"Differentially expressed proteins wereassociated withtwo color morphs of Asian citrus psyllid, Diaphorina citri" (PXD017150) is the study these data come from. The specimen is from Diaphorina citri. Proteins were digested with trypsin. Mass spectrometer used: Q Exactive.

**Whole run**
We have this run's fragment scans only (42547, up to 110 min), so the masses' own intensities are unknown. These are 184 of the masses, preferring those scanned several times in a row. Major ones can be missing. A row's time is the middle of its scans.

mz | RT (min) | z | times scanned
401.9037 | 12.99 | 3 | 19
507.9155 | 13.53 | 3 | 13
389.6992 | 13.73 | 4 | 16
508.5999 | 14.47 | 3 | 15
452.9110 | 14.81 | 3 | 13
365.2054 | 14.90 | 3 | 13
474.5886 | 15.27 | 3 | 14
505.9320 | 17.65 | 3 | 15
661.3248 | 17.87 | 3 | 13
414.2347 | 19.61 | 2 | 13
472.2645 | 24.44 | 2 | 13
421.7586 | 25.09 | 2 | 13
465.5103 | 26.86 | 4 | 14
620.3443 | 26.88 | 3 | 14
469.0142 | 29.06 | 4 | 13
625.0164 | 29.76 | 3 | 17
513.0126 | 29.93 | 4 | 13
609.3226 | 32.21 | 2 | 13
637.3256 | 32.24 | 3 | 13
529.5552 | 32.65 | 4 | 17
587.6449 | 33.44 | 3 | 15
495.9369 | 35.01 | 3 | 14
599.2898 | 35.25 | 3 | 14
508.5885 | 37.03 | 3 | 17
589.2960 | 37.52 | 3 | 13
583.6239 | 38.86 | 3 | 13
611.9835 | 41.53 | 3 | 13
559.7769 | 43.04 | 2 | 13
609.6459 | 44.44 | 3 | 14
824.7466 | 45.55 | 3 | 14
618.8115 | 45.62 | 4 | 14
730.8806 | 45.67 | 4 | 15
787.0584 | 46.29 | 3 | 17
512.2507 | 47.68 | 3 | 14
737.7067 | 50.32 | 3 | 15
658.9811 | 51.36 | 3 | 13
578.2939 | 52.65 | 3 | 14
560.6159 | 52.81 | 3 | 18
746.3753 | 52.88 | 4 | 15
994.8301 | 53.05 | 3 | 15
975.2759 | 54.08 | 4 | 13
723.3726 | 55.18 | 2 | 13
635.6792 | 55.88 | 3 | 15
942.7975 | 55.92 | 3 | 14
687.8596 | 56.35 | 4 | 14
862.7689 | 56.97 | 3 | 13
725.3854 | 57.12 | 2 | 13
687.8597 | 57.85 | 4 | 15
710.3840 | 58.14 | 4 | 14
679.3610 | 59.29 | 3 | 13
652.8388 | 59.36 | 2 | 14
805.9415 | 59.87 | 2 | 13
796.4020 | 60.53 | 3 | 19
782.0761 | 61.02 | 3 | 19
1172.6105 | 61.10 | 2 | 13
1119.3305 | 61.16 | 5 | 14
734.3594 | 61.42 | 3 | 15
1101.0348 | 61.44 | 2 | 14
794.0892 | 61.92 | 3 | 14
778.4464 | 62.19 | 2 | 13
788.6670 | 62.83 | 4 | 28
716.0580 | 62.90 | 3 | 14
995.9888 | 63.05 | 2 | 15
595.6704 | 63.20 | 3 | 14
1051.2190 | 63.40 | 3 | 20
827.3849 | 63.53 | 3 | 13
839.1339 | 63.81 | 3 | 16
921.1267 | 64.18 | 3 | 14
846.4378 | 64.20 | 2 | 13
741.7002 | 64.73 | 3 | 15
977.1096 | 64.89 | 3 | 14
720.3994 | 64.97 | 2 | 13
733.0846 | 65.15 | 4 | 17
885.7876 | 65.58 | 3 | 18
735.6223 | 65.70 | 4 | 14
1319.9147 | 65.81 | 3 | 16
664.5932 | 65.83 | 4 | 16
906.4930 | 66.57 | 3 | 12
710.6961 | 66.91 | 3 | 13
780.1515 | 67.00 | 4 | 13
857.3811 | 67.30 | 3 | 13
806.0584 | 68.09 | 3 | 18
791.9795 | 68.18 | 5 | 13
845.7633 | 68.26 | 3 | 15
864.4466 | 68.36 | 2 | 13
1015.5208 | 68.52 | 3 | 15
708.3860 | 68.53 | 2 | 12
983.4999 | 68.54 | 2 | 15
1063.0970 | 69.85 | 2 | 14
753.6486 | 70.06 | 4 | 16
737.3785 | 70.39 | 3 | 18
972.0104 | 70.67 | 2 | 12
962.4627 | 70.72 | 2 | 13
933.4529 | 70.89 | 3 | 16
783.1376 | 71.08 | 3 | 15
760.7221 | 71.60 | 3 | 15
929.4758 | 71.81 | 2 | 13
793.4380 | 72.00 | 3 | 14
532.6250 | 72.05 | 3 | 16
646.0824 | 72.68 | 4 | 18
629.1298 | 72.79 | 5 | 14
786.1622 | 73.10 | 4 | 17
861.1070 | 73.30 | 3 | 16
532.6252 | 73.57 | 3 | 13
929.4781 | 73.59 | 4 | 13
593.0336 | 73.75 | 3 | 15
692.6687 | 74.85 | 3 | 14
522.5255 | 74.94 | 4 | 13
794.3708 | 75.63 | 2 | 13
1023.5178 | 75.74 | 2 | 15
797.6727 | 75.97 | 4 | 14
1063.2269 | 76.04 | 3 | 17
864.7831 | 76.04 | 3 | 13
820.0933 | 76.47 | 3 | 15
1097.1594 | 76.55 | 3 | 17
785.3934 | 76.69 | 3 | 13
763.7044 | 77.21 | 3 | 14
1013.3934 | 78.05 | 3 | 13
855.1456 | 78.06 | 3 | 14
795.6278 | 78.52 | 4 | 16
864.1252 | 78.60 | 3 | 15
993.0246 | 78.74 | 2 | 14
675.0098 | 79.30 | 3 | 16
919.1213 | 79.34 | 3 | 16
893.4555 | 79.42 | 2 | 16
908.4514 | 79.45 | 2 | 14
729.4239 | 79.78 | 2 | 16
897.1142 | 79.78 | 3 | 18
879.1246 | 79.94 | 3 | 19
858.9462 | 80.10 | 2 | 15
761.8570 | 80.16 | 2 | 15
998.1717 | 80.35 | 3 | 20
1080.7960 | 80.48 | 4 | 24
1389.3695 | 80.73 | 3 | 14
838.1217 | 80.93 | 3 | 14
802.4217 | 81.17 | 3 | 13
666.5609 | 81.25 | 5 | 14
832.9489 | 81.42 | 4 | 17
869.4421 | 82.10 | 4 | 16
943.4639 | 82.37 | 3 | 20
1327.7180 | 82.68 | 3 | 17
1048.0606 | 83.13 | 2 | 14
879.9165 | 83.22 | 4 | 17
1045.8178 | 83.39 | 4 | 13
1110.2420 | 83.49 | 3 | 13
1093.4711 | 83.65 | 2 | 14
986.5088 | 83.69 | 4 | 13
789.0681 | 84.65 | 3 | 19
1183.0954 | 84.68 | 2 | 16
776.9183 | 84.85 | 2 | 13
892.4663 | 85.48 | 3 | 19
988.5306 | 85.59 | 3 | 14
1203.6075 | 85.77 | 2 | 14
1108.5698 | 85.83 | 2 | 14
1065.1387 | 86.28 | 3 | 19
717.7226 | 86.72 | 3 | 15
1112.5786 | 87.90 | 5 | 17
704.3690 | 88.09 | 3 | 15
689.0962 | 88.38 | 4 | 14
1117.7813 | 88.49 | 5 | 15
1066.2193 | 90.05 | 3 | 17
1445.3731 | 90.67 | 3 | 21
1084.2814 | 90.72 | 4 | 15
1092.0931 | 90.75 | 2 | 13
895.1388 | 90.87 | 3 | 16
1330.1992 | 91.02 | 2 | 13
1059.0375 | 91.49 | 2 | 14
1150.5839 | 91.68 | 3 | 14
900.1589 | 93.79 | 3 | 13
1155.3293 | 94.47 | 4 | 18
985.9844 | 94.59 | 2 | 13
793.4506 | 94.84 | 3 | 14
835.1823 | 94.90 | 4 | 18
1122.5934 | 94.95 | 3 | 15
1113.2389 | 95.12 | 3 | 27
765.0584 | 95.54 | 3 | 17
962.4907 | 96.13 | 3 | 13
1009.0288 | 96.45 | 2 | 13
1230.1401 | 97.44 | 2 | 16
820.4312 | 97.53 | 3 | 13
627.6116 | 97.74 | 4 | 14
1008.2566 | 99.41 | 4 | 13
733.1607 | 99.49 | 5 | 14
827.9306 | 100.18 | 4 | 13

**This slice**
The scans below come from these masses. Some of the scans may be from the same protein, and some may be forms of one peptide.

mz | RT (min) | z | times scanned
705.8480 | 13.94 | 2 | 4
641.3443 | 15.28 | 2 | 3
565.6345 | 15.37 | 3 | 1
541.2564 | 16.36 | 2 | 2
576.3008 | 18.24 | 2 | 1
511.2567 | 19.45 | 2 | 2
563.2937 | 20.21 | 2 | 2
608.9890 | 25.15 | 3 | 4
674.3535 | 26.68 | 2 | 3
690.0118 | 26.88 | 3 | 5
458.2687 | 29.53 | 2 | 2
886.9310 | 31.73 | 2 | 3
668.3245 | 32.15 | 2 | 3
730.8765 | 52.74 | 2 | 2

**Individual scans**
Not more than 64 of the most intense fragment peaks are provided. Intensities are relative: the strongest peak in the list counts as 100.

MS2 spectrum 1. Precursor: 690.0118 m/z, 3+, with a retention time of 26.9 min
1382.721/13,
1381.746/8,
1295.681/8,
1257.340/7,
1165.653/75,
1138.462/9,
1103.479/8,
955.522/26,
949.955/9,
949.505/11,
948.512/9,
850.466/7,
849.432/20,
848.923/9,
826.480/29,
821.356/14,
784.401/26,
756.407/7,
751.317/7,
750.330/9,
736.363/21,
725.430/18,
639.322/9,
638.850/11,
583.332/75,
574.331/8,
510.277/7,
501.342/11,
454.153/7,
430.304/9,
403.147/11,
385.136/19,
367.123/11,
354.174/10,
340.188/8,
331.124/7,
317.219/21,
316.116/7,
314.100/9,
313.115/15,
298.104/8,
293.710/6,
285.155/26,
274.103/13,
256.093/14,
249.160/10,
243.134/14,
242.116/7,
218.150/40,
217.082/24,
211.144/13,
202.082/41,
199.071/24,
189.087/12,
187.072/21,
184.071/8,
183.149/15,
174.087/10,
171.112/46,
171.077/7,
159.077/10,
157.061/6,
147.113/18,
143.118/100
Best hit: AVNSEGESEPLETSHAIVAK (confidence 0.99)
From: LOW QUALITY PROTEIN: twitchin-like (LOC103512392, A0A3Q0IZK0)
Peaks accounted for: 143.118 a2 | 147.113 y1 | 159.077 internal EG-CO | 171.077 internal TS-H2O | 171.112 b2 | 174.087 internal NS-CO | 183.149 internal PL-CO | 184.071 internal NS-H2O | 187.072 internal EG | 189.087 internal TS | 199.071 internal SE-H2O | 202.082 internal NS | 211.144 internal PL | 217.082 internal SE | 218.150 y2 | 243.134 internal LE | 256.093 internal SEG-H2O | 274.103 internal SEG | 285.155 b3 | 298.104 internal EGE-H2O | 313.115 internal NSE-H2O | 316.116 internal EGE | 317.219 y3 | 331.124 internal NSE | 340.188 internal EPL | 354.174 b4-H2O | 403.147 internal SEGE | 430.304 y4 | 501.342 y5 | 574.331 y11-H2O^2 | 583.332 y11^2 | 638.850 y12-H2O^2 | 725.430 y7 | 784.401 y15^2 | 826.480 y8 | 848.923 y16^2 | 955.522 y9 | 1165.653 y11 | 1381.746 y13

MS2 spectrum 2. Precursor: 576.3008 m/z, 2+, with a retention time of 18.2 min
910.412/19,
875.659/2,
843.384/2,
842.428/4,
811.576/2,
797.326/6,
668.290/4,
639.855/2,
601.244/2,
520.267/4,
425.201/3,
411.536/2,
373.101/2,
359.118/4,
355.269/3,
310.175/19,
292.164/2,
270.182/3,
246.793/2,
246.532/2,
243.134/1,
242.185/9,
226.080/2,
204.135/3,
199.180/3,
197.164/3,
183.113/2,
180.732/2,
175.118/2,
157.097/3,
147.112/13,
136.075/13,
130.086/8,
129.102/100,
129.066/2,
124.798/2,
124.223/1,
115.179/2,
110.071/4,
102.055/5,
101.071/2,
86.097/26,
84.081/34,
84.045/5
Best hit: LKLENEDYK (confidence 0.99)
From: LOW QUALITY PROTEIN: twitchin-like (LOC103512392, A0A3Q0IZK0)
Peaks accounted for: 84.045 immonium E-H2O | 84.081 immonium K-NH3 | 86.097 immonium L/I | 102.055 immonium E | 129.102 y1-H2O | 130.086 y1-NH3 | 136.075 immonium Y | 147.112 y1 | 242.185 b2 | 292.164 y2-H2O | 310.175 y2 | 355.269 b3 | 359.118 internal NED | 425.201 y3 | 668.290 y5 | 797.326 y6 | 842.428 b7 | 910.412 y7

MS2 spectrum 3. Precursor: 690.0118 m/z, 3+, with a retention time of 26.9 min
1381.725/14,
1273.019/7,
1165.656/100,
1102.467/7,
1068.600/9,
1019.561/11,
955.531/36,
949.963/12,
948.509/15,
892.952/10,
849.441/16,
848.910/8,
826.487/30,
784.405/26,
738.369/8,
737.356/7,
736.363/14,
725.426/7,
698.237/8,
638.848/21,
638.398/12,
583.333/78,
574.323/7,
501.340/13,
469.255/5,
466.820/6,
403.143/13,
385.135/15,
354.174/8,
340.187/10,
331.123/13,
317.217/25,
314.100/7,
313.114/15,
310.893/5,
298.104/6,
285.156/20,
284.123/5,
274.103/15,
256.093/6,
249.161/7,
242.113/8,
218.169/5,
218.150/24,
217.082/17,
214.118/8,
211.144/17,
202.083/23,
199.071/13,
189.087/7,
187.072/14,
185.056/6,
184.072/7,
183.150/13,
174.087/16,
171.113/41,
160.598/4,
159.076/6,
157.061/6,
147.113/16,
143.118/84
Same precursor as scan 1 and at about the same time. Recurring here: scan 1's y7, y8, y9, y11, y11^2, y13, y15^2 and y16^2.
Best hit: AVNSEGESEPLETSHAIVAK (confidence 0.99)
From: LOW QUALITY PROTEIN: twitchin-like (LOC103512392, A0A3Q0IZK0)
Peaks accounted for: 143.118 a2 | 147.113 y1 | 159.076 internal EG-CO | 171.113 b2 | 174.087 internal NS-CO | 183.150 internal PL-CO | 184.072 internal NS-H2O | 187.072 internal EG | 189.087 internal TS | 199.071 internal SE-H2O | 202.083 internal NS | 211.144 internal PL | 214.118 internal VN | 217.082 internal SE | 218.150 y2 | 256.093 internal SEG-H2O | 274.103 internal SEG | 285.156 b3 | 313.114 internal NSE-H2O | 317.217 y3 | 331.123 internal NSE | 340.187 internal EPL | 354.174 b4-H2O | 403.143 internal SEGE | 469.255 y9-H2O^2 | 501.340 y5 | 574.323 y11-H2O^2 | 583.333 y11^2 | 638.398 y6 | 638.848 y12-H2O^2 | 725.426 y7 | 784.405 y15^2 | 826.487 y8 | 848.910 y16^2 | 955.531 y9 | 1068.600 y10 | 1165.656 y11 | 1381.725 y13

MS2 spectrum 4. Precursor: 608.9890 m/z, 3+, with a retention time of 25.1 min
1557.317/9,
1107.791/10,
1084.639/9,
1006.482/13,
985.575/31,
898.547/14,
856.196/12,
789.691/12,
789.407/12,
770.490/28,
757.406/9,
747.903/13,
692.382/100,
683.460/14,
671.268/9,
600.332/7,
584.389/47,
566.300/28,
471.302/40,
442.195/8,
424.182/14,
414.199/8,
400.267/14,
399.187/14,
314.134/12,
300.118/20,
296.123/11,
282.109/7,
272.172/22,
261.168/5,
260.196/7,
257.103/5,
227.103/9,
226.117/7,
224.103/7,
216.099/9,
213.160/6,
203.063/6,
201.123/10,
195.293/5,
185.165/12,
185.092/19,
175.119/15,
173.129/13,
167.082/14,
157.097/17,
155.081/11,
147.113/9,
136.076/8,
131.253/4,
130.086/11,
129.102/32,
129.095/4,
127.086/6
Best hit: AGPSEPSDVSQSVIAKPR (confidence 0.99)
From: LOW QUALITY PROTEIN: twitchin-like (LOC103512392, A0A3Q0IZK0)
Peaks accounted for: 127.086 internal GP-CO | 155.081 internal GP | 157.097 internal PS-CO | 167.082 internal PS-H2O | 175.119 y1 | 185.092 internal PS | 185.165 internal VI-CO | 213.160 internal VI | 216.099 internal SQ | 226.117 b3 | 227.103 internal EP | 272.172 y2 | 282.109 internal PSD-H2O | 296.123 internal PSE-H2O | 300.118 internal PSD | 314.134 internal PSE | 399.187 internal PSDV | 400.267 y3 | 414.199 a5 | 424.182 b5-H2O | 442.195 b5 | 471.302 y4 | 566.300 y16^3 | 584.389 y5 | 600.332 y11^2 | 683.460 y6 | 692.382 y13^2 | 747.903 y14-H2O^2 | 770.490 y7 | 898.547 y8 | 985.575 y9 | 1084.639 y10

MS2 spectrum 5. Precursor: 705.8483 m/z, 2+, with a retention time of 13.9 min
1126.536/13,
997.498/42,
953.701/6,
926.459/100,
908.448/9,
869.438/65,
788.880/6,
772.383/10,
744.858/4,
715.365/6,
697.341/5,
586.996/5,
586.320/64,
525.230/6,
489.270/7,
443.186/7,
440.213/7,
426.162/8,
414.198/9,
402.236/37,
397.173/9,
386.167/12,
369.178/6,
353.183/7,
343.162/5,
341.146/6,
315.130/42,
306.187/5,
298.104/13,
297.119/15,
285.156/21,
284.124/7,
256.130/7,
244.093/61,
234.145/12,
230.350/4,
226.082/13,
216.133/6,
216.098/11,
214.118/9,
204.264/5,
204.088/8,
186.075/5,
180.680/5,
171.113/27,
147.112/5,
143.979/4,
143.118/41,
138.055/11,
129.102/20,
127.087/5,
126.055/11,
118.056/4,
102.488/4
Best hit: AVNEAGPGEPSPASK (confidence 0.99)
From: LOW QUALITY PROTEIN: twitchin-like (LOC103512392, A0A3Q0IZK0)
Peaks accounted for: 129.102 y1-H2O | 143.118 a2 | 147.112 y1 | 171.113 b2 | 214.118 internal VN | 216.098 internal NE-CO | 216.133 y2-H2O | 226.082 internal NE-H2O | 234.145 y2 | 244.093 internal NE | 256.130 internal SPA | 284.124 internal PGE | 285.156 b3 | 297.119 internal NEA-H2O | 315.130 internal NEA | 341.146 internal GPGE | 343.162 internal VNE | 353.183 internal PSPA | 397.173 b4-NH3 | 402.236 y4 | 414.198 b4 | 440.213 internal PSPAS | 489.270 y5 | 525.230 b6-NH3 | 586.320 y6 | 697.341 precursor-NH3^2 | 715.365 y7 | 772.383 y8 | 869.438 y9 | 908.448 y10-H2O | 926.459 y10 | 997.498 y11 | 1126.536 y12

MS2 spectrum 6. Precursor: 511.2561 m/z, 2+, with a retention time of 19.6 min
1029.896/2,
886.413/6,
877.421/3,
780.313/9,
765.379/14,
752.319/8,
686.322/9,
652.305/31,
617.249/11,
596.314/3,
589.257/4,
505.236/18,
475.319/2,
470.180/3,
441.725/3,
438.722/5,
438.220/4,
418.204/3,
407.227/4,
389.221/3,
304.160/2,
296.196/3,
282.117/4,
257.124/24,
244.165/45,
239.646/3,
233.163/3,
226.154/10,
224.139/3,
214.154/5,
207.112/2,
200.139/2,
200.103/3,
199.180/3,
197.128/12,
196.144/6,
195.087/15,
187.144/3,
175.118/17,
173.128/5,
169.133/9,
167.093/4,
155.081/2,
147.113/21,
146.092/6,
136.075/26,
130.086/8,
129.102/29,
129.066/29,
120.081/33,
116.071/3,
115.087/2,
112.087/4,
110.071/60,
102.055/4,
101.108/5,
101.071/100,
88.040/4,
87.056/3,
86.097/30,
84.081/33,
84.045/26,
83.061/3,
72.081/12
Best hit: GAQIFSNER (confidence 0.99)
From: LOW QUALITY PROTEIN: twitchin-like (LOC103512392, A0A3Q0IZK0)
Peaks accounted for: 84.045 immonium E-H2O | 86.097 immonium L/I | 87.056 immonium N | 101.071 a2 | 102.055 immonium E | 112.087 immonium R-NH3 | 120.081 immonium F | 129.066 b2 | 175.118 y1 | 200.103 internal AQ | 257.124 b3 | 304.160 y2 | 418.204 y3 | 438.220 y7-H2O^2 | 505.236 y4 | 652.305 y5
Probably mixed in: HGSMGFYPK/2 at m/z 512.24, with 147.113 y1 | 195.087 b2 | 244.165 y2 | 282.117 b3 | 407.227 y3 | 470.180 b5 | 617.249 b6 | 780.313 b7 | 886.413 y8

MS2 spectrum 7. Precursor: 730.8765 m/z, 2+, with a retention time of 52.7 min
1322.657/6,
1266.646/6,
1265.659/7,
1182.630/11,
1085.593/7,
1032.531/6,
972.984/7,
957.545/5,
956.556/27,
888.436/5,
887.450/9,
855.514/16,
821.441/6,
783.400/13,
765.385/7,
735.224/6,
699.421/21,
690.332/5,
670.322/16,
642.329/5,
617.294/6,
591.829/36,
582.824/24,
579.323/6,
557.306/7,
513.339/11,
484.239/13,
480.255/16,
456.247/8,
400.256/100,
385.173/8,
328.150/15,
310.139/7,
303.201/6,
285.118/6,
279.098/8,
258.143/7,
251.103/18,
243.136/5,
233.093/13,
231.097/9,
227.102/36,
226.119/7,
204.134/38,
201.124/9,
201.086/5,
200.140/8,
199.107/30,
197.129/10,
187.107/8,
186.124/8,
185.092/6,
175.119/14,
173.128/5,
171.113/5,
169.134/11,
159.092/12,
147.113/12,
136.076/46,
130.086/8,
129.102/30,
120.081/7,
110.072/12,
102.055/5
Best hit: YDPETGVWIPVGK (confidence 0.99)
From: LOW QUALITY PROTEIN: twitchin-like (LOC103512392, A0A3Q0IZK0)
Peaks accounted for: 102.055 immonium E | 129.102 y1-H2O | 130.086 y1-NH3 | 136.076 immonium Y | 147.113 y1 | 159.092 immonium W | 169.134 internal PV-CO | 186.124 y2-H2O | 187.107 y2-NH3 | 197.129 internal PV | 199.107 internal PE-CO | 204.134 y2 | 227.102 internal PE | 231.097 internal ET | 251.103 a2 | 258.143 internal TGV | 279.098 b2 | 303.201 y3 | 310.139 internal PET-H2O | 328.150 internal PET | 385.173 internal PETG | 400.256 y4 | 484.239 internal PETGV | 513.339 y5 | 582.824 y11-H2O^2 | 591.829 y11^2 | 670.322 internal PETGVW | 699.421 y6 | 855.514 y8 | 956.556 y9 | 1085.593 y10

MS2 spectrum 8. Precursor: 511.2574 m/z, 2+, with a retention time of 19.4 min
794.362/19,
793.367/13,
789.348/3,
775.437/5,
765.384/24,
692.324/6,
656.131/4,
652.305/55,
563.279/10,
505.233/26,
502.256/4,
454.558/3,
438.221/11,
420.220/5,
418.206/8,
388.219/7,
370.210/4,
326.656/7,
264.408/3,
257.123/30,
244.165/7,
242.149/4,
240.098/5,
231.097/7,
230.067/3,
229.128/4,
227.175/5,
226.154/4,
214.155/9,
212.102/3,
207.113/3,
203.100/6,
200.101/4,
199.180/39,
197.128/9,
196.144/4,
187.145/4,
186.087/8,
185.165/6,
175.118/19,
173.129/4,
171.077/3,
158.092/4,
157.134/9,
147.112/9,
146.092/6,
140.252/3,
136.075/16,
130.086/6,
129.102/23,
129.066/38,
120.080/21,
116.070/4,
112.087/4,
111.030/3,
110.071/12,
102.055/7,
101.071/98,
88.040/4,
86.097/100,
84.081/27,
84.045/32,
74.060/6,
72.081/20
Same precursor as scan 6 and at about the same time. Recurring here: that scan's b2, b3, y1, y3, y4 and y5.
Best hit: GAQIFSNER (confidence 0.99)
From: LOW QUALITY PROTEIN: twitchin-like (LOC103512392, A0A3Q0IZK0)
Peaks accounted for: 84.045 immonium E-H2O | 86.097 immonium L/I | 101.071 a2 | 102.055 immonium E | 112.087 immonium R-NH3 | 120.080 immonium F | 129.066 b2 | 158.092 y1-NH3 | 175.118 y1 | 200.101 internal AQ | 214.155 internal QI-CO | 229.128 a3 | 240.098 b3-NH3 | 242.149 internal QI | 257.123 b3 | 326.656 y5^2 | 370.210 b4 | 418.206 y3 | 438.221 y7-H2O^2 | 502.256 precursor-H2O^2 | 505.233 y4 | 652.305 y5 | 765.384 y6

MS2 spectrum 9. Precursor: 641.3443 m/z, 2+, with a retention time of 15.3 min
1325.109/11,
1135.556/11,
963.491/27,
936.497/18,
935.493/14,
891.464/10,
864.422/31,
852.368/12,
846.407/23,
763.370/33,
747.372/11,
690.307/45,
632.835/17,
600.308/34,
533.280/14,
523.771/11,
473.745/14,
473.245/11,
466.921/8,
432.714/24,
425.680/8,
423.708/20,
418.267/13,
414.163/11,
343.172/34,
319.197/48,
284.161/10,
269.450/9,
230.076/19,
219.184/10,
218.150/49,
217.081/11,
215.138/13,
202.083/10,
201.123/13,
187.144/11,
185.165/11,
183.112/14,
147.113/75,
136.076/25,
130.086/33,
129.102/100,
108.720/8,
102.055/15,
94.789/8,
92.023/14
Best hit: RADTGVYTVTAK (confidence 0.99)
From: LOW QUALITY PROTEIN: twitchin-like (LOC103512392, A0A3Q0IZK0)
Peaks accounted for: 129.102 y1-H2O | 130.086 y1-NH3 | 136.076 immonium Y | 147.113 y1 | 201.123 y2-NH3 | 217.081 internal DT | 218.150 y2 | 319.197 y3 | 343.172 b3 | 418.267 y4 | 423.708 b8-H2O^2 | 432.714 b8^2 | 473.245 b9-H2O^2 | 523.771 b10-H2O^2 | 600.308 b6 | 632.835 precursor-NH3^2 | 763.370 b7 | 846.407 b8-H2O | 864.422 b8 | 935.493 a9 | 963.491 b9

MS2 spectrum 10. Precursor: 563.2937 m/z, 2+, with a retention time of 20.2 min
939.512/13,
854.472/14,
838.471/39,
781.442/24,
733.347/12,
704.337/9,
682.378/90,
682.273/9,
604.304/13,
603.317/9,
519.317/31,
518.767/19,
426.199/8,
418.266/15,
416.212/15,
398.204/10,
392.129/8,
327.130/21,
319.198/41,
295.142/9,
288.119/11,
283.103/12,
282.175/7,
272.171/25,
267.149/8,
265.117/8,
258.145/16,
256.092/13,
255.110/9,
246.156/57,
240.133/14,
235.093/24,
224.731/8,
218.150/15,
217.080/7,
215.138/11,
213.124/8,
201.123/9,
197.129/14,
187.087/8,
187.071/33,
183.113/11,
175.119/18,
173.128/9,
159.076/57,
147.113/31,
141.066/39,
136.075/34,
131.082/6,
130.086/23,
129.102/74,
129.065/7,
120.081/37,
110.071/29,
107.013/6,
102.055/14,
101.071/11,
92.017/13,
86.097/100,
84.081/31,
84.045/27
Relative to scan 9, this peptide measures about 156.10 Da lighter. Recurring here: scan 9's y1, y2, y3 and y4. Shifted by that mass: that scan's b3 to 187.071 (b2 here).
Best hit: ADTGVYTVTAK (confidence 0.99)
From: LOW QUALITY PROTEIN: twitchin-like (LOC103512392, A0A3Q0IZK0)
Peaks accounted for: 84.081 immonium K-NH3 | 129.102 y1-H2O | 130.086 y1-NH3 | 136.075 immonium Y | 147.113 y1 | 159.076 a2 | 187.071 b2 | 201.123 y2-NH3 | 218.150 y2 | 240.133 internal TGV-H2O | 258.145 internal TGV | 288.119 b3 | 319.198 y3 | 327.130 b4-H2O | 418.266 y4 | 426.199 b5-H2O | 518.767 y10-H2O^2 | 519.317 y5 | 682.378 y6 | 781.442 y7 | 838.471 y8 | 939.512 y9

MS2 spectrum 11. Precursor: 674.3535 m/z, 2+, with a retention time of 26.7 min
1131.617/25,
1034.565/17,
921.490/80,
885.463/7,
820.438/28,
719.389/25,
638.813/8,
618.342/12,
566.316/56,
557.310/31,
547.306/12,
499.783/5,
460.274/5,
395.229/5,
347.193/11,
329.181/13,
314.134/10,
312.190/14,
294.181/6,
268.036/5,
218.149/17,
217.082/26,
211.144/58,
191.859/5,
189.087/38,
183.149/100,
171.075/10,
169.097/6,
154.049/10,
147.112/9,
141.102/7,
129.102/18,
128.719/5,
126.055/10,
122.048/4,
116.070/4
Best hit: SEPLTTTASIEAK (confidence 0.99)
From: LOW QUALITY PROTEIN: twitchin-like (LOC103512392, A0A3Q0IZK0)
Peaks accounted for: 129.102 y1-H2O | 147.112 y1 | 183.149 internal PL-CO | 189.087 a2 | 211.144 internal PL | 217.082 b2 | 218.149 y2 | 294.181 internal PLT-H2O | 312.190 internal PLT | 314.134 b3 | 329.181 y3-H2O | 347.193 y3 | 460.274 y4 | 547.306 y5 | 557.310 y11-H2O^2 | 566.316 y11^2 | 618.342 y6 | 719.389 y7 | 820.438 y8 | 921.490 y9 | 1034.565 y10 | 1131.617 y11

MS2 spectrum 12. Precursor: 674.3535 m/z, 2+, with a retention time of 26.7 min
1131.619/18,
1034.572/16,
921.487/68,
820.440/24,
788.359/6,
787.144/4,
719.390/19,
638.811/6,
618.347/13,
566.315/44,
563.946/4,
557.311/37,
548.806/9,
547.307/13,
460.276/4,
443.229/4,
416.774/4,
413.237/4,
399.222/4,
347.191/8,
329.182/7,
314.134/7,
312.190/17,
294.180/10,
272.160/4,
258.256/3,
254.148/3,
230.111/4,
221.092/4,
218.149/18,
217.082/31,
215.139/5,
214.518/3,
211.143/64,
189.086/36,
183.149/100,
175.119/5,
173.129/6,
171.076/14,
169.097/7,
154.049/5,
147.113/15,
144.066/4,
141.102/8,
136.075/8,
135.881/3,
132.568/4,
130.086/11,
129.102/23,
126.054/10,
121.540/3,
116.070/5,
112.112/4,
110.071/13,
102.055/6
Same precursor as scan 11 and at about the same time. Recurring here: scan 11's y5, y6, y7, y8, y9, y10, y11 and y11^2.
Best hit: SEPLTTTASIEAK (confidence 0.99)
From: LOW QUALITY PROTEIN: twitchin-like (LOC103512392, A0A3Q0IZK0)
Peaks accounted for: 102.055 immonium E | 129.102 y1-H2O | 130.086 y1-NH3 | 147.113 y1 | 183.149 internal PL-CO | 189.086 a2 | 211.143 internal PL | 215.139 internal LT | 217.082 b2 | 218.149 y2 | 254.148 internal ASI-H2O | 272.160 internal ASI | 294.180 internal PLT-H2O | 312.190 internal PLT | 314.134 b3 | 329.182 y3-H2O | 347.191 y3 | 413.237 internal PLTT | 460.276 y4 | 547.307 y5 | 557.311 y11-H2O^2 | 566.315 y11^2 | 618.347 y6 | 719.390 y7 | 820.440 y8 | 921.487 y9 | 1034.572 y10 | 1131.619 y11

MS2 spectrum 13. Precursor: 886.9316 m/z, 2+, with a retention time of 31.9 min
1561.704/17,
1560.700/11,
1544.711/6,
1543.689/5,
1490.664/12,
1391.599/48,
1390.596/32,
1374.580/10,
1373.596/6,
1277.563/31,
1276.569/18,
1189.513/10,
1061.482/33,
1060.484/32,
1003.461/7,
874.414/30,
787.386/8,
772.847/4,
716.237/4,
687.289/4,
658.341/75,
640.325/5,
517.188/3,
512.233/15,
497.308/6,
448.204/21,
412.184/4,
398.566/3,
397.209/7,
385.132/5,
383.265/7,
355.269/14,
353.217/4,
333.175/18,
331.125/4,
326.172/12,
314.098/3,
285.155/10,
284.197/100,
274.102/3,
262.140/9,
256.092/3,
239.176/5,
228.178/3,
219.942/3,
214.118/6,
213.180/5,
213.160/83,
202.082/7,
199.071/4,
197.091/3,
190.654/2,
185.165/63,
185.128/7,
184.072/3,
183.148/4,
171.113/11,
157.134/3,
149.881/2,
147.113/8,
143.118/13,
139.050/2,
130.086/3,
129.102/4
Best hit: VIAVNSEGESEPLDADK (confidence 0.99)
From: LOW QUALITY PROTEIN: twitchin-like (LOC103512392, A0A3Q0IZK0)
Peaks accounted for: 129.102 y1-H2O | 130.086 y1-NH3 | 143.118 internal AV-CO | 147.113 y1 | 157.134 internal IA-CO | 171.113 internal AV | 184.072 internal NS-H2O | 185.128 internal IA | 185.165 a2 | 202.082 internal NS | 213.160 b2 | 214.118 internal VN | 256.092 internal SEG-H2O | 262.140 y2 | 274.102 internal SEG | 284.197 b3 | 285.155 internal AVN | 326.172 internal PLD | 331.125 internal NSE | 333.175 y3 | 355.269 a4 | 383.265 b4 | 397.209 internal PLDA | 448.204 y4 | 497.308 b5 | 512.233 internal PLDAD | 640.325 y6-H2O | 658.341 y6 | 687.289 y13-NH3^2 | 787.386 y7 | 874.414 y8 | 1003.461 y9 | 1060.484 y10 | 1061.482 y10+i | 1189.513 y11 | 1390.596 y13 | 1391.599 y13+i | 1543.689 y15-NH3 | 1560.700 y15 | 1561.704 y15+i

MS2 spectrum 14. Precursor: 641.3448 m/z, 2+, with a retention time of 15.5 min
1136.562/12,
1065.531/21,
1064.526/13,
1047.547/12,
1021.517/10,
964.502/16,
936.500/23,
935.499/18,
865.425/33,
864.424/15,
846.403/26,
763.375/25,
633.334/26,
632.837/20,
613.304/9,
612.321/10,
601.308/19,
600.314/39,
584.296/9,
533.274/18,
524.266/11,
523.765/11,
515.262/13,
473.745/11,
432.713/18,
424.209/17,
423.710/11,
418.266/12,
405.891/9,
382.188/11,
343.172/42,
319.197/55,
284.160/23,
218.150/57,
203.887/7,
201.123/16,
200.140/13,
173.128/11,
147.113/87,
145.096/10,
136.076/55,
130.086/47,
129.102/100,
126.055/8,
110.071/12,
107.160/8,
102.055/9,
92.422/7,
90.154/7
The same precursor as scan 9 and at about the same time. Shared peaks include scan 9's b6, b7, b8, b8^2, y1, y2, y3 and y4.
Best hit: RADTGVYTVTAK (confidence 0.99)
From: LOW QUALITY PROTEIN: twitchin-like (LOC103512392, A0A3Q0IZK0)
Peaks accounted for: 129.102 y1-H2O | 130.086 y1-NH3 | 136.076 immonium Y | 147.113 y1 | 200.140 y2-H2O | 201.123 y2-NH3 | 218.150 y2 | 319.197 y3 | 343.172 b3 | 382.188 b7^2 | 418.266 y4 | 423.710 b8-H2O^2 | 432.713 b8^2 | 523.765 b10-H2O^2 | 524.266 b10-H2O^2+i | 600.314 b6 | 632.837 precursor-NH3^2 | 633.334 precursor-NH3^2+i | 763.375 b7 | 846.403 b8-H2O | 864.424 b8 | 1064.526 b10

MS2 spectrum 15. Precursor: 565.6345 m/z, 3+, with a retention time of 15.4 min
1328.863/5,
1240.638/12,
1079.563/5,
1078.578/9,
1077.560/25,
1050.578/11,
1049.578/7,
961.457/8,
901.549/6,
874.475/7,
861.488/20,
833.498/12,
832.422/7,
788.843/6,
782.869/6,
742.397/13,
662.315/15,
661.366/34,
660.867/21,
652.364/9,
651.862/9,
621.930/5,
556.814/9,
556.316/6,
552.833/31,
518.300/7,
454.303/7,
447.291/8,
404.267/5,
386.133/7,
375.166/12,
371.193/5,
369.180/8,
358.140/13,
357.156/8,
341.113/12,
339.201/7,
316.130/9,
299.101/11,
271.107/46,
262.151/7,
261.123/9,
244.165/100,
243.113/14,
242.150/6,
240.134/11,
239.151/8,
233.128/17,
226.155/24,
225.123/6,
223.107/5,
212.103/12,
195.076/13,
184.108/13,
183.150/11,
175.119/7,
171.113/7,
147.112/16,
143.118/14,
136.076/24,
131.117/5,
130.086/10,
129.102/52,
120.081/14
Best hit: NPYSEPDRPGKPIPK (confidence 0.90)
From: LOW QUALITY PROTEIN: twitchin-like (LOC103512392, A0A3Q0IZK0)
Peaks accounted for: 129.102 y1-H2O | 130.086 y1-NH3 | 136.076 immonium Y | 147.112 y1 | 184.108 a2 | 195.076 b2-NH3 | 212.103 b2 | 226.155 y2-H2O | 244.165 y2 | 357.156 b3-H2O | 358.140 b3-NH3 | 375.166 b3 | 454.303 y4 | 552.833 y10^2 | 651.862 y12-H2O^2 | 652.364 y12-H2O^2+i | 660.867 y12^2 | 661.366 y12^2+i | 742.397 y13^2

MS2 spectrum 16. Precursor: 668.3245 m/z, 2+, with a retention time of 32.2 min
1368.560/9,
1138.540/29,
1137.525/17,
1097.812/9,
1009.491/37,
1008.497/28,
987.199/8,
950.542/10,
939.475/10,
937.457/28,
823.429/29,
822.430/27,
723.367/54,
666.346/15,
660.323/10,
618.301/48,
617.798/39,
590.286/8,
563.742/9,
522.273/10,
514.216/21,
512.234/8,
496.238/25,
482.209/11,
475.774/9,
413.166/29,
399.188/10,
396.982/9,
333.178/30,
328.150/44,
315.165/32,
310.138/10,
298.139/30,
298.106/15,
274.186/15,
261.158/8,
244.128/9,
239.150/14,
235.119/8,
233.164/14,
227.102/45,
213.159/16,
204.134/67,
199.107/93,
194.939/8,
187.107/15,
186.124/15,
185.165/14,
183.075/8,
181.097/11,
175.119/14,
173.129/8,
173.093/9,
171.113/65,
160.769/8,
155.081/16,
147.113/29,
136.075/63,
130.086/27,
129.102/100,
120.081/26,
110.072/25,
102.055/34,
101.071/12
Best hit: TPEADVGGLYEGK (confidence 0.99)
From: LOW QUALITY PROTEIN: twitchin-like (LOC103512392, A0A3Q0IZK0)
Peaks accounted for: 102.055 immonium E | 129.102 y1-H2O | 130.086 y1-NH3 | 136.075 immonium Y | 147.113 y1 | 171.113 a2 | 181.097 b2-H2O | 186.124 y2-H2O | 187.107 y2-NH3 | 199.107 b2 | 204.134 y2 | 227.102 internal PE | 298.139 internal PEA | 310.138 b3-H2O | 315.165 y3-H2O | 328.150 b3 | 333.178 y3 | 399.188 b4 | 413.166 internal PEAD | 496.238 y4 | 512.234 internal PEADV | 514.216 b5 | 617.798 y12^2 | 618.301 y12^2+i | 666.346 y6 | 723.367 y7 | 822.430 y8 | 937.457 y9 | 1008.497 y10 | 1137.525 y11

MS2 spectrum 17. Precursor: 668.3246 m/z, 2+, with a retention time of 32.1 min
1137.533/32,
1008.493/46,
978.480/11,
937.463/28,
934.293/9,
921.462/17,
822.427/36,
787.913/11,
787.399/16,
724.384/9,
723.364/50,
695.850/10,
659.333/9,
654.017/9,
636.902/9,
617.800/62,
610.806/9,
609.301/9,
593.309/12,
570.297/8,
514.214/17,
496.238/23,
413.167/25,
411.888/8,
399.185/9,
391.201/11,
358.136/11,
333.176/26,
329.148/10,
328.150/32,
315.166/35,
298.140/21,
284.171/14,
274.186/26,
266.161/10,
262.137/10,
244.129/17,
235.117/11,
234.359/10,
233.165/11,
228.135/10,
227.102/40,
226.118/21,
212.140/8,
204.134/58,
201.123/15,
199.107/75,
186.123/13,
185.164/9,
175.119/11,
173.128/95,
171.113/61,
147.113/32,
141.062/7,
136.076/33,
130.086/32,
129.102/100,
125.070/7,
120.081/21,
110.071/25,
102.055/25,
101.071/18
The same precursor as scan 16 and at about the same time. Recurring here: scan 16's y3, y4, y7, y8, y9, y10, y11 and y12^2.
Best hit: TPEADVGGLYEGK (confidence 0.99)
From: LOW QUALITY PROTEIN: twitchin-like (LOC103512392, A0A3Q0IZK0)
Peaks accounted for: 102.055 immonium E | 129.102 y1-H2O | 130.086 y1-NH3 | 136.076 immonium Y | 147.113 y1 | 171.113 a2 | 186.123 y2-H2O | 199.107 b2 | 204.134 y2 | 227.102 internal PE | 228.135 internal GGL | 298.140 internal PEA | 315.166 y3-H2O | 328.150 b3 | 333.176 y3 | 399.185 b4 | 413.167 internal PEAD | 496.238 y4 | 514.214 b5 | 617.800 y12^2 | 723.364 y7 | 822.427 y8 | 937.463 y9 | 1008.493 y10 | 1137.533 y11

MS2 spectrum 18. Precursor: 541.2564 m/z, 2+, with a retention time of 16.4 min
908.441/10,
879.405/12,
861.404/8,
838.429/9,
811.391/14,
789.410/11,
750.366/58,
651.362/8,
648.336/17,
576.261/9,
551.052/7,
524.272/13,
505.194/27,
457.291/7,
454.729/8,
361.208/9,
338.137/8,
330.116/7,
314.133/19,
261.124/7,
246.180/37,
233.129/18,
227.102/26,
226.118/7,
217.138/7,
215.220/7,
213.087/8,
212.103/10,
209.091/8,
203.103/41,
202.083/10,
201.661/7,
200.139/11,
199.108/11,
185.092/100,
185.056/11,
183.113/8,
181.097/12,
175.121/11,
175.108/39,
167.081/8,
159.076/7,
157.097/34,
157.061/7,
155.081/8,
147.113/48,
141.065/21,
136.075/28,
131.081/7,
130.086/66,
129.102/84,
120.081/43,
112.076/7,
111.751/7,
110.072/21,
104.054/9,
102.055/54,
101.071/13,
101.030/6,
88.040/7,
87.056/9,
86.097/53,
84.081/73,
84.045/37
Best hit: TTEPEYDVK (confidence 0.99)
From: LOW QUALITY PROTEIN: twitchin-like (LOC103512392, A0A3Q0IZK0)
Peaks accounted for: 84.045 immonium E-H2O | 84.081 immonium K-NH3 | 88.040 immonium D | 102.055 immonium E | 129.102 y1-H2O | 130.086 y1-NH3 | 136.075 immonium Y | 147.113 y1 | 175.108 a2 | 185.092 b2-H2O | 203.103 b2 | 246.180 y2 | 314.133 b3-H2O | 361.208 y3 | 505.194 internal PEYD | 524.272 y4 | 750.366 y6 | 861.404 y7-H2O | 879.405 y7

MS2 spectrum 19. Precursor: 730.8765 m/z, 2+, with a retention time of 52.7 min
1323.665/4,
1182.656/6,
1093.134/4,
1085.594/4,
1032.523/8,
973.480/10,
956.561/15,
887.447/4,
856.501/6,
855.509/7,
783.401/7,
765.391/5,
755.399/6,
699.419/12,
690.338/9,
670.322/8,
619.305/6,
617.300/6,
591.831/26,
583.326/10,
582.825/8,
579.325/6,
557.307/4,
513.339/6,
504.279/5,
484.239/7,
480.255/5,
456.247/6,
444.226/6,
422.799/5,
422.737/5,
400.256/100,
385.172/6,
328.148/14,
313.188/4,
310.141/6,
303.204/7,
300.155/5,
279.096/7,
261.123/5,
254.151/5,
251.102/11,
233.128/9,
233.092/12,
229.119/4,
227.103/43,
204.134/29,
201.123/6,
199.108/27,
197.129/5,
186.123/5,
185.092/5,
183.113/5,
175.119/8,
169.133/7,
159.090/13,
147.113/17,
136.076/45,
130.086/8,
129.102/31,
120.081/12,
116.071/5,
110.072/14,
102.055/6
The same precursor as scan 7 and at about the same time. Shared peaks include scan 7's y3, y4, y5, y6, y8, y9, y10 and y11^2.
Best hit: YDPETGVWIPVGK (confidence 0.99)
From: LOW QUALITY PROTEIN: twitchin-like (LOC103512392, A0A3Q0IZK0)
Peaks accounted for: 102.055 immonium E | 129.102 y1-H2O | 130.086 y1-NH3 | 136.076 immonium Y | 147.113 y1 | 159.090 immonium W | 169.133 internal PV-CO | 186.123 y2-H2O | 197.129 internal PV | 199.108 internal PE-CO | 204.134 y2 | 227.103 internal PE | 251.102 a2 | 254.151 internal PVG | 279.096 b2 | 303.204 y3 | 310.141 internal PET-H2O | 328.148 internal PET | 385.172 internal PETG | 400.256 y4 | 444.226 internal TGVW | 484.239 internal PETGV | 513.339 y5 | 582.825 y11-H2O^2 | 583.326 y11-H2O^2+i | 591.831 y11^2 | 670.322 internal PETGVW | 699.419 y6 | 855.509 y8 | 956.561 y9 | 1085.594 y10 | 1182.656 y11

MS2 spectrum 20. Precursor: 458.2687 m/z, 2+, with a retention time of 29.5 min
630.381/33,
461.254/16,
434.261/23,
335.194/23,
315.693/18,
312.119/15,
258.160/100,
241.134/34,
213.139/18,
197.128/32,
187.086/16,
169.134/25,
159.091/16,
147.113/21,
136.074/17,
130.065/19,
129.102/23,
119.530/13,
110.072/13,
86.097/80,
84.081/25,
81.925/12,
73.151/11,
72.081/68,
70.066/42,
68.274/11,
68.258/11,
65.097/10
Best hit: WVPVVTSK (confidence 0.98)
From: LOW QUALITY PROTEIN: twitchin-like (LOC103512392, A0A3Q0IZK0)
Peaks accounted for: 70.066 immonium P | 72.081 immonium V | 84.081 immonium K-NH3 | 129.102 y1-H2O | 147.113 y1 | 159.091 immonium W | 169.134 internal VP-CO | 197.128 internal VP | 258.160 a2 | 315.693 y6^2 | 335.194 y3 | 434.261 y4 | 630.381 y6

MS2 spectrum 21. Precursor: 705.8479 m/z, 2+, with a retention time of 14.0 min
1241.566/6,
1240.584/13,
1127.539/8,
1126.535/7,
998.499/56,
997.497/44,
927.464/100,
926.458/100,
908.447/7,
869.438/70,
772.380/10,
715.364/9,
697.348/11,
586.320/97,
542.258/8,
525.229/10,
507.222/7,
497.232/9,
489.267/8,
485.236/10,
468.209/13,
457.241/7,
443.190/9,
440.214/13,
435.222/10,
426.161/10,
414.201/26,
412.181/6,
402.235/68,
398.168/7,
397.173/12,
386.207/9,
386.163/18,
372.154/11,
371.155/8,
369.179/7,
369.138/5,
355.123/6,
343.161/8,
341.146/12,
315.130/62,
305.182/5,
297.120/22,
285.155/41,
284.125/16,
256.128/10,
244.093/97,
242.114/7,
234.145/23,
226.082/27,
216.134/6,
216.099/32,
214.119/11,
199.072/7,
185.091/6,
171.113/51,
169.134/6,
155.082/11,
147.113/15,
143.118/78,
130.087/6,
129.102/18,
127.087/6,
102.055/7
Same precursor as scan 5 and at about the same time. Shared peaks include that scan's y5, y6, y7, y8, y9, y10, y11 and y12.
Best hit: AVNEAGPGEPSPASK (confidence 0.99)
From: LOW QUALITY PROTEIN: twitchin-like (LOC103512392, A0A3Q0IZK0)
Peaks accounted for: 102.055 immonium E | 127.087 internal GP-CO | 129.102 y1-H2O | 130.087 y1-NH3 | 143.118 a2 | 147.113 y1 | 155.082 internal GP | 171.113 b2 | 185.091 internal PS | 214.119 internal VN | 216.099 internal NE-CO | 216.134 y2-H2O | 226.082 internal NE-H2O | 234.145 y2 | 244.093 internal NE | 256.128 internal SPA | 284.125 internal PGE | 285.155 b3 | 297.120 internal NEA-H2O | 305.182 y3 | 315.130 internal NEA | 341.146 internal GPGE | 343.161 internal VNE | 371.155 internal GEPS | 372.154 internal NEAG | 386.207 a4 | 397.173 b4-NH3 | 402.235 y4 | 414.201 b4 | 435.222 y9^2 | 440.214 internal PSPAS | 457.241 a5 | 468.209 b5-NH3 | 485.236 b5 | 489.267 y5 | 525.229 b6-NH3 | 542.258 b6 | 586.320 y6 | 697.348 y7-H2O | 715.364 y7 | 772.380 y8 | 869.438 y9 | 908.447 y10-H2O | 926.458 y10 | 927.464 y10+i | 997.497 y11 | 1126.535 y12 | 1127.539 y12+i | 1240.584 y13

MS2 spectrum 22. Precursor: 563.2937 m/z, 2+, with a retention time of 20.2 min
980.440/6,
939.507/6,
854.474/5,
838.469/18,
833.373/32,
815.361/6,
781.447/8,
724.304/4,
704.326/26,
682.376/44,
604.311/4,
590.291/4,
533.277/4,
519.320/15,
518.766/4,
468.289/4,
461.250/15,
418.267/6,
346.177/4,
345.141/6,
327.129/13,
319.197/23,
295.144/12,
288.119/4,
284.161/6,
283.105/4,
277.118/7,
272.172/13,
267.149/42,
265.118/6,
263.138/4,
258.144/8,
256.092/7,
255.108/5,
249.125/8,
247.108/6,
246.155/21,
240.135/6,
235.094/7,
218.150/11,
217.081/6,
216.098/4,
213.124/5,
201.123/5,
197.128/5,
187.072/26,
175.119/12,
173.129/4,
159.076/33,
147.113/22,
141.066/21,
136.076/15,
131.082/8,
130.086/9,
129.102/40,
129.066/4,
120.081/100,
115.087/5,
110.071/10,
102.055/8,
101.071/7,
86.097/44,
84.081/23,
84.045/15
Same precursor as scan 10 and at about the same time. Shared peaks include scan 10's y2, y3, y4, y5, y6, y7, y8 and y9.
Best hit: ADTGVYTVTAK (confidence 0.99)
From: LOW QUALITY PROTEIN: twitchin-like (LOC103512392, A0A3Q0IZK0)
Peaks accounted for: 84.081 immonium K-NH3 | 129.102 y1-H2O | 130.086 y1-NH3 | 136.076 immonium Y | 147.113 y1 | 159.076 a2 | 187.072 b2 | 201.123 y2-NH3 | 218.150 y2 | 240.135 internal TGV-H2O | 258.144 internal TGV | 288.119 b3 | 319.197 y3 | 327.129 b4-H2O | 345.141 b4 | 418.267 y4 | 461.250 y9-H2O^2 | 518.766 y10-H2O^2 | 519.320 y5 | 682.376 y6 | 781.447 y7 | 838.469 y8 | 939.507 y9

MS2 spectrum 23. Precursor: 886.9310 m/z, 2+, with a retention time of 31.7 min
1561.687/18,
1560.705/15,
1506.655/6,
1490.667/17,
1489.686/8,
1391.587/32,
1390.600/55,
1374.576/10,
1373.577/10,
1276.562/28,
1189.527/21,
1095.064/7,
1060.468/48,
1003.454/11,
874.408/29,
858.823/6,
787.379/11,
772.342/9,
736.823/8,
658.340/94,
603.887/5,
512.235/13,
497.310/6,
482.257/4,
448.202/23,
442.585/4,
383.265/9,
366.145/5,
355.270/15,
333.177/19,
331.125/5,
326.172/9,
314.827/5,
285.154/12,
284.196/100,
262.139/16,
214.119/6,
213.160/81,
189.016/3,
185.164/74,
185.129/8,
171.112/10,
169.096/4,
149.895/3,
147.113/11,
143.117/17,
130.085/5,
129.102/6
Same precursor as scan 13 and at about the same time. Recurring here: scan 13's y6, y7, y8, y9, y10, y11, y13 and y15.
Best hit: VIAVNSEGESEPLDADK (confidence 0.99)
From: LOW QUALITY PROTEIN: twitchin-like (LOC103512392, A0A3Q0IZK0)
Peaks accounted for: 129.102 y1-H2O | 130.085 y1-NH3 | 143.117 internal AV-CO | 147.113 y1 | 171.112 internal AV | 185.129 internal IA | 185.164 a2 | 213.160 b2 | 214.119 internal VN | 262.139 y2 | 284.196 b3 | 285.154 internal AVN | 326.172 internal PLD | 331.125 internal NSE | 333.177 y3 | 355.270 a4 | 383.265 b4 | 448.202 y4 | 497.310 b5 | 512.235 internal PLDAD | 658.340 y6 | 736.823 y14-NH3^2 | 772.342 y15-NH3^2 | 787.379 y7 | 874.408 y8 | 1003.454 y9 | 1060.468 y10 | 1189.527 y11 | 1276.562 y12 | 1373.577 y13-NH3 | 1374.576 y13-NH3+i | 1390.600 y13 | 1489.686 y14 | 1560.705 y15

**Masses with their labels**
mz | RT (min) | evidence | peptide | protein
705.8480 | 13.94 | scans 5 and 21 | AVNEAGPGEPSPASK | LOW QUALITY PROTEIN: twitchin-like (A0A3Q0IZK0)
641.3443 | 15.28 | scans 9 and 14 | RADTGVYTVTAK | LOW QUALITY PROTEIN: twitchin-like (A0A3Q0IZK0)
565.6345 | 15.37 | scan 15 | NPYSEPDRPGKPIPK | LOW QUALITY PROTEIN: twitchin-like (A0A3Q0IZK0)
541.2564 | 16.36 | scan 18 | TTEPEYDVK | LOW QUALITY PROTEIN: twitchin-like (A0A3Q0IZK0)
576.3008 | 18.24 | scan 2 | LKLENEDYK | LOW QUALITY PROTEIN: twitchin-like (A0A3Q0IZK0)
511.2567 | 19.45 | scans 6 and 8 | GAQIFSNER | LOW QUALITY PROTEIN: twitchin-like (A0A3Q0IZK0)
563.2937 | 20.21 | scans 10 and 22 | ADTGVYTVTAK | LOW QUALITY PROTEIN: twitchin-like (A0A3Q0IZK0)
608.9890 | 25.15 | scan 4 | AGPSEPSDVSQSVIAKPR | LOW QUALITY PROTEIN: twitchin-like (A0A3Q0IZK0)
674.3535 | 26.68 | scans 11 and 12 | SEPLTTTASIEAK | LOW QUALITY PROTEIN: twitchin-like (A0A3Q0IZK0)
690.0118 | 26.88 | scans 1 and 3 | AVNSEGESEPLETSHAIVAK | LOW QUALITY PROTEIN: twitchin-like (A0A3Q0IZK0)
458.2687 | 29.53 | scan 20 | WVPVVTSK | LOW QUALITY PROTEIN: twitchin-like (A0A3Q0IZK0)
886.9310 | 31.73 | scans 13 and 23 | VIAVNSEGESEPLDADK | LOW QUALITY PROTEIN: twitchin-like (A0A3Q0IZK0)
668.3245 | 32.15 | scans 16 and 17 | TPEADVGGLYEGK | LOW QUALITY PROTEIN: twitchin-like (A0A3Q0IZK0)
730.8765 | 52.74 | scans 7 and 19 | YDPETGVWIPVGK | LOW QUALITY PROTEIN: twitchin-like (A0A3Q0IZK0)

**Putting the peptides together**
- Scans 1, 2, 3, 4, 5, 6, 7, 8, 9, 10, 11, 12, 13, 14, 15, 16, 17, 18, 19, 20, 21, 22 and 23: 14 peptides of LOW QUALITY PROTEIN: twitchin-like (LOC103512392, A0A3Q0IZK0). These scans cover residues 3196-3213, 3255-3272, 3282-3293, 3358-3378, 3386-3420, 3679-3695, 3782-3796, 3941-3953, 4129-4141 and 4325-4333 of its 6281 residues.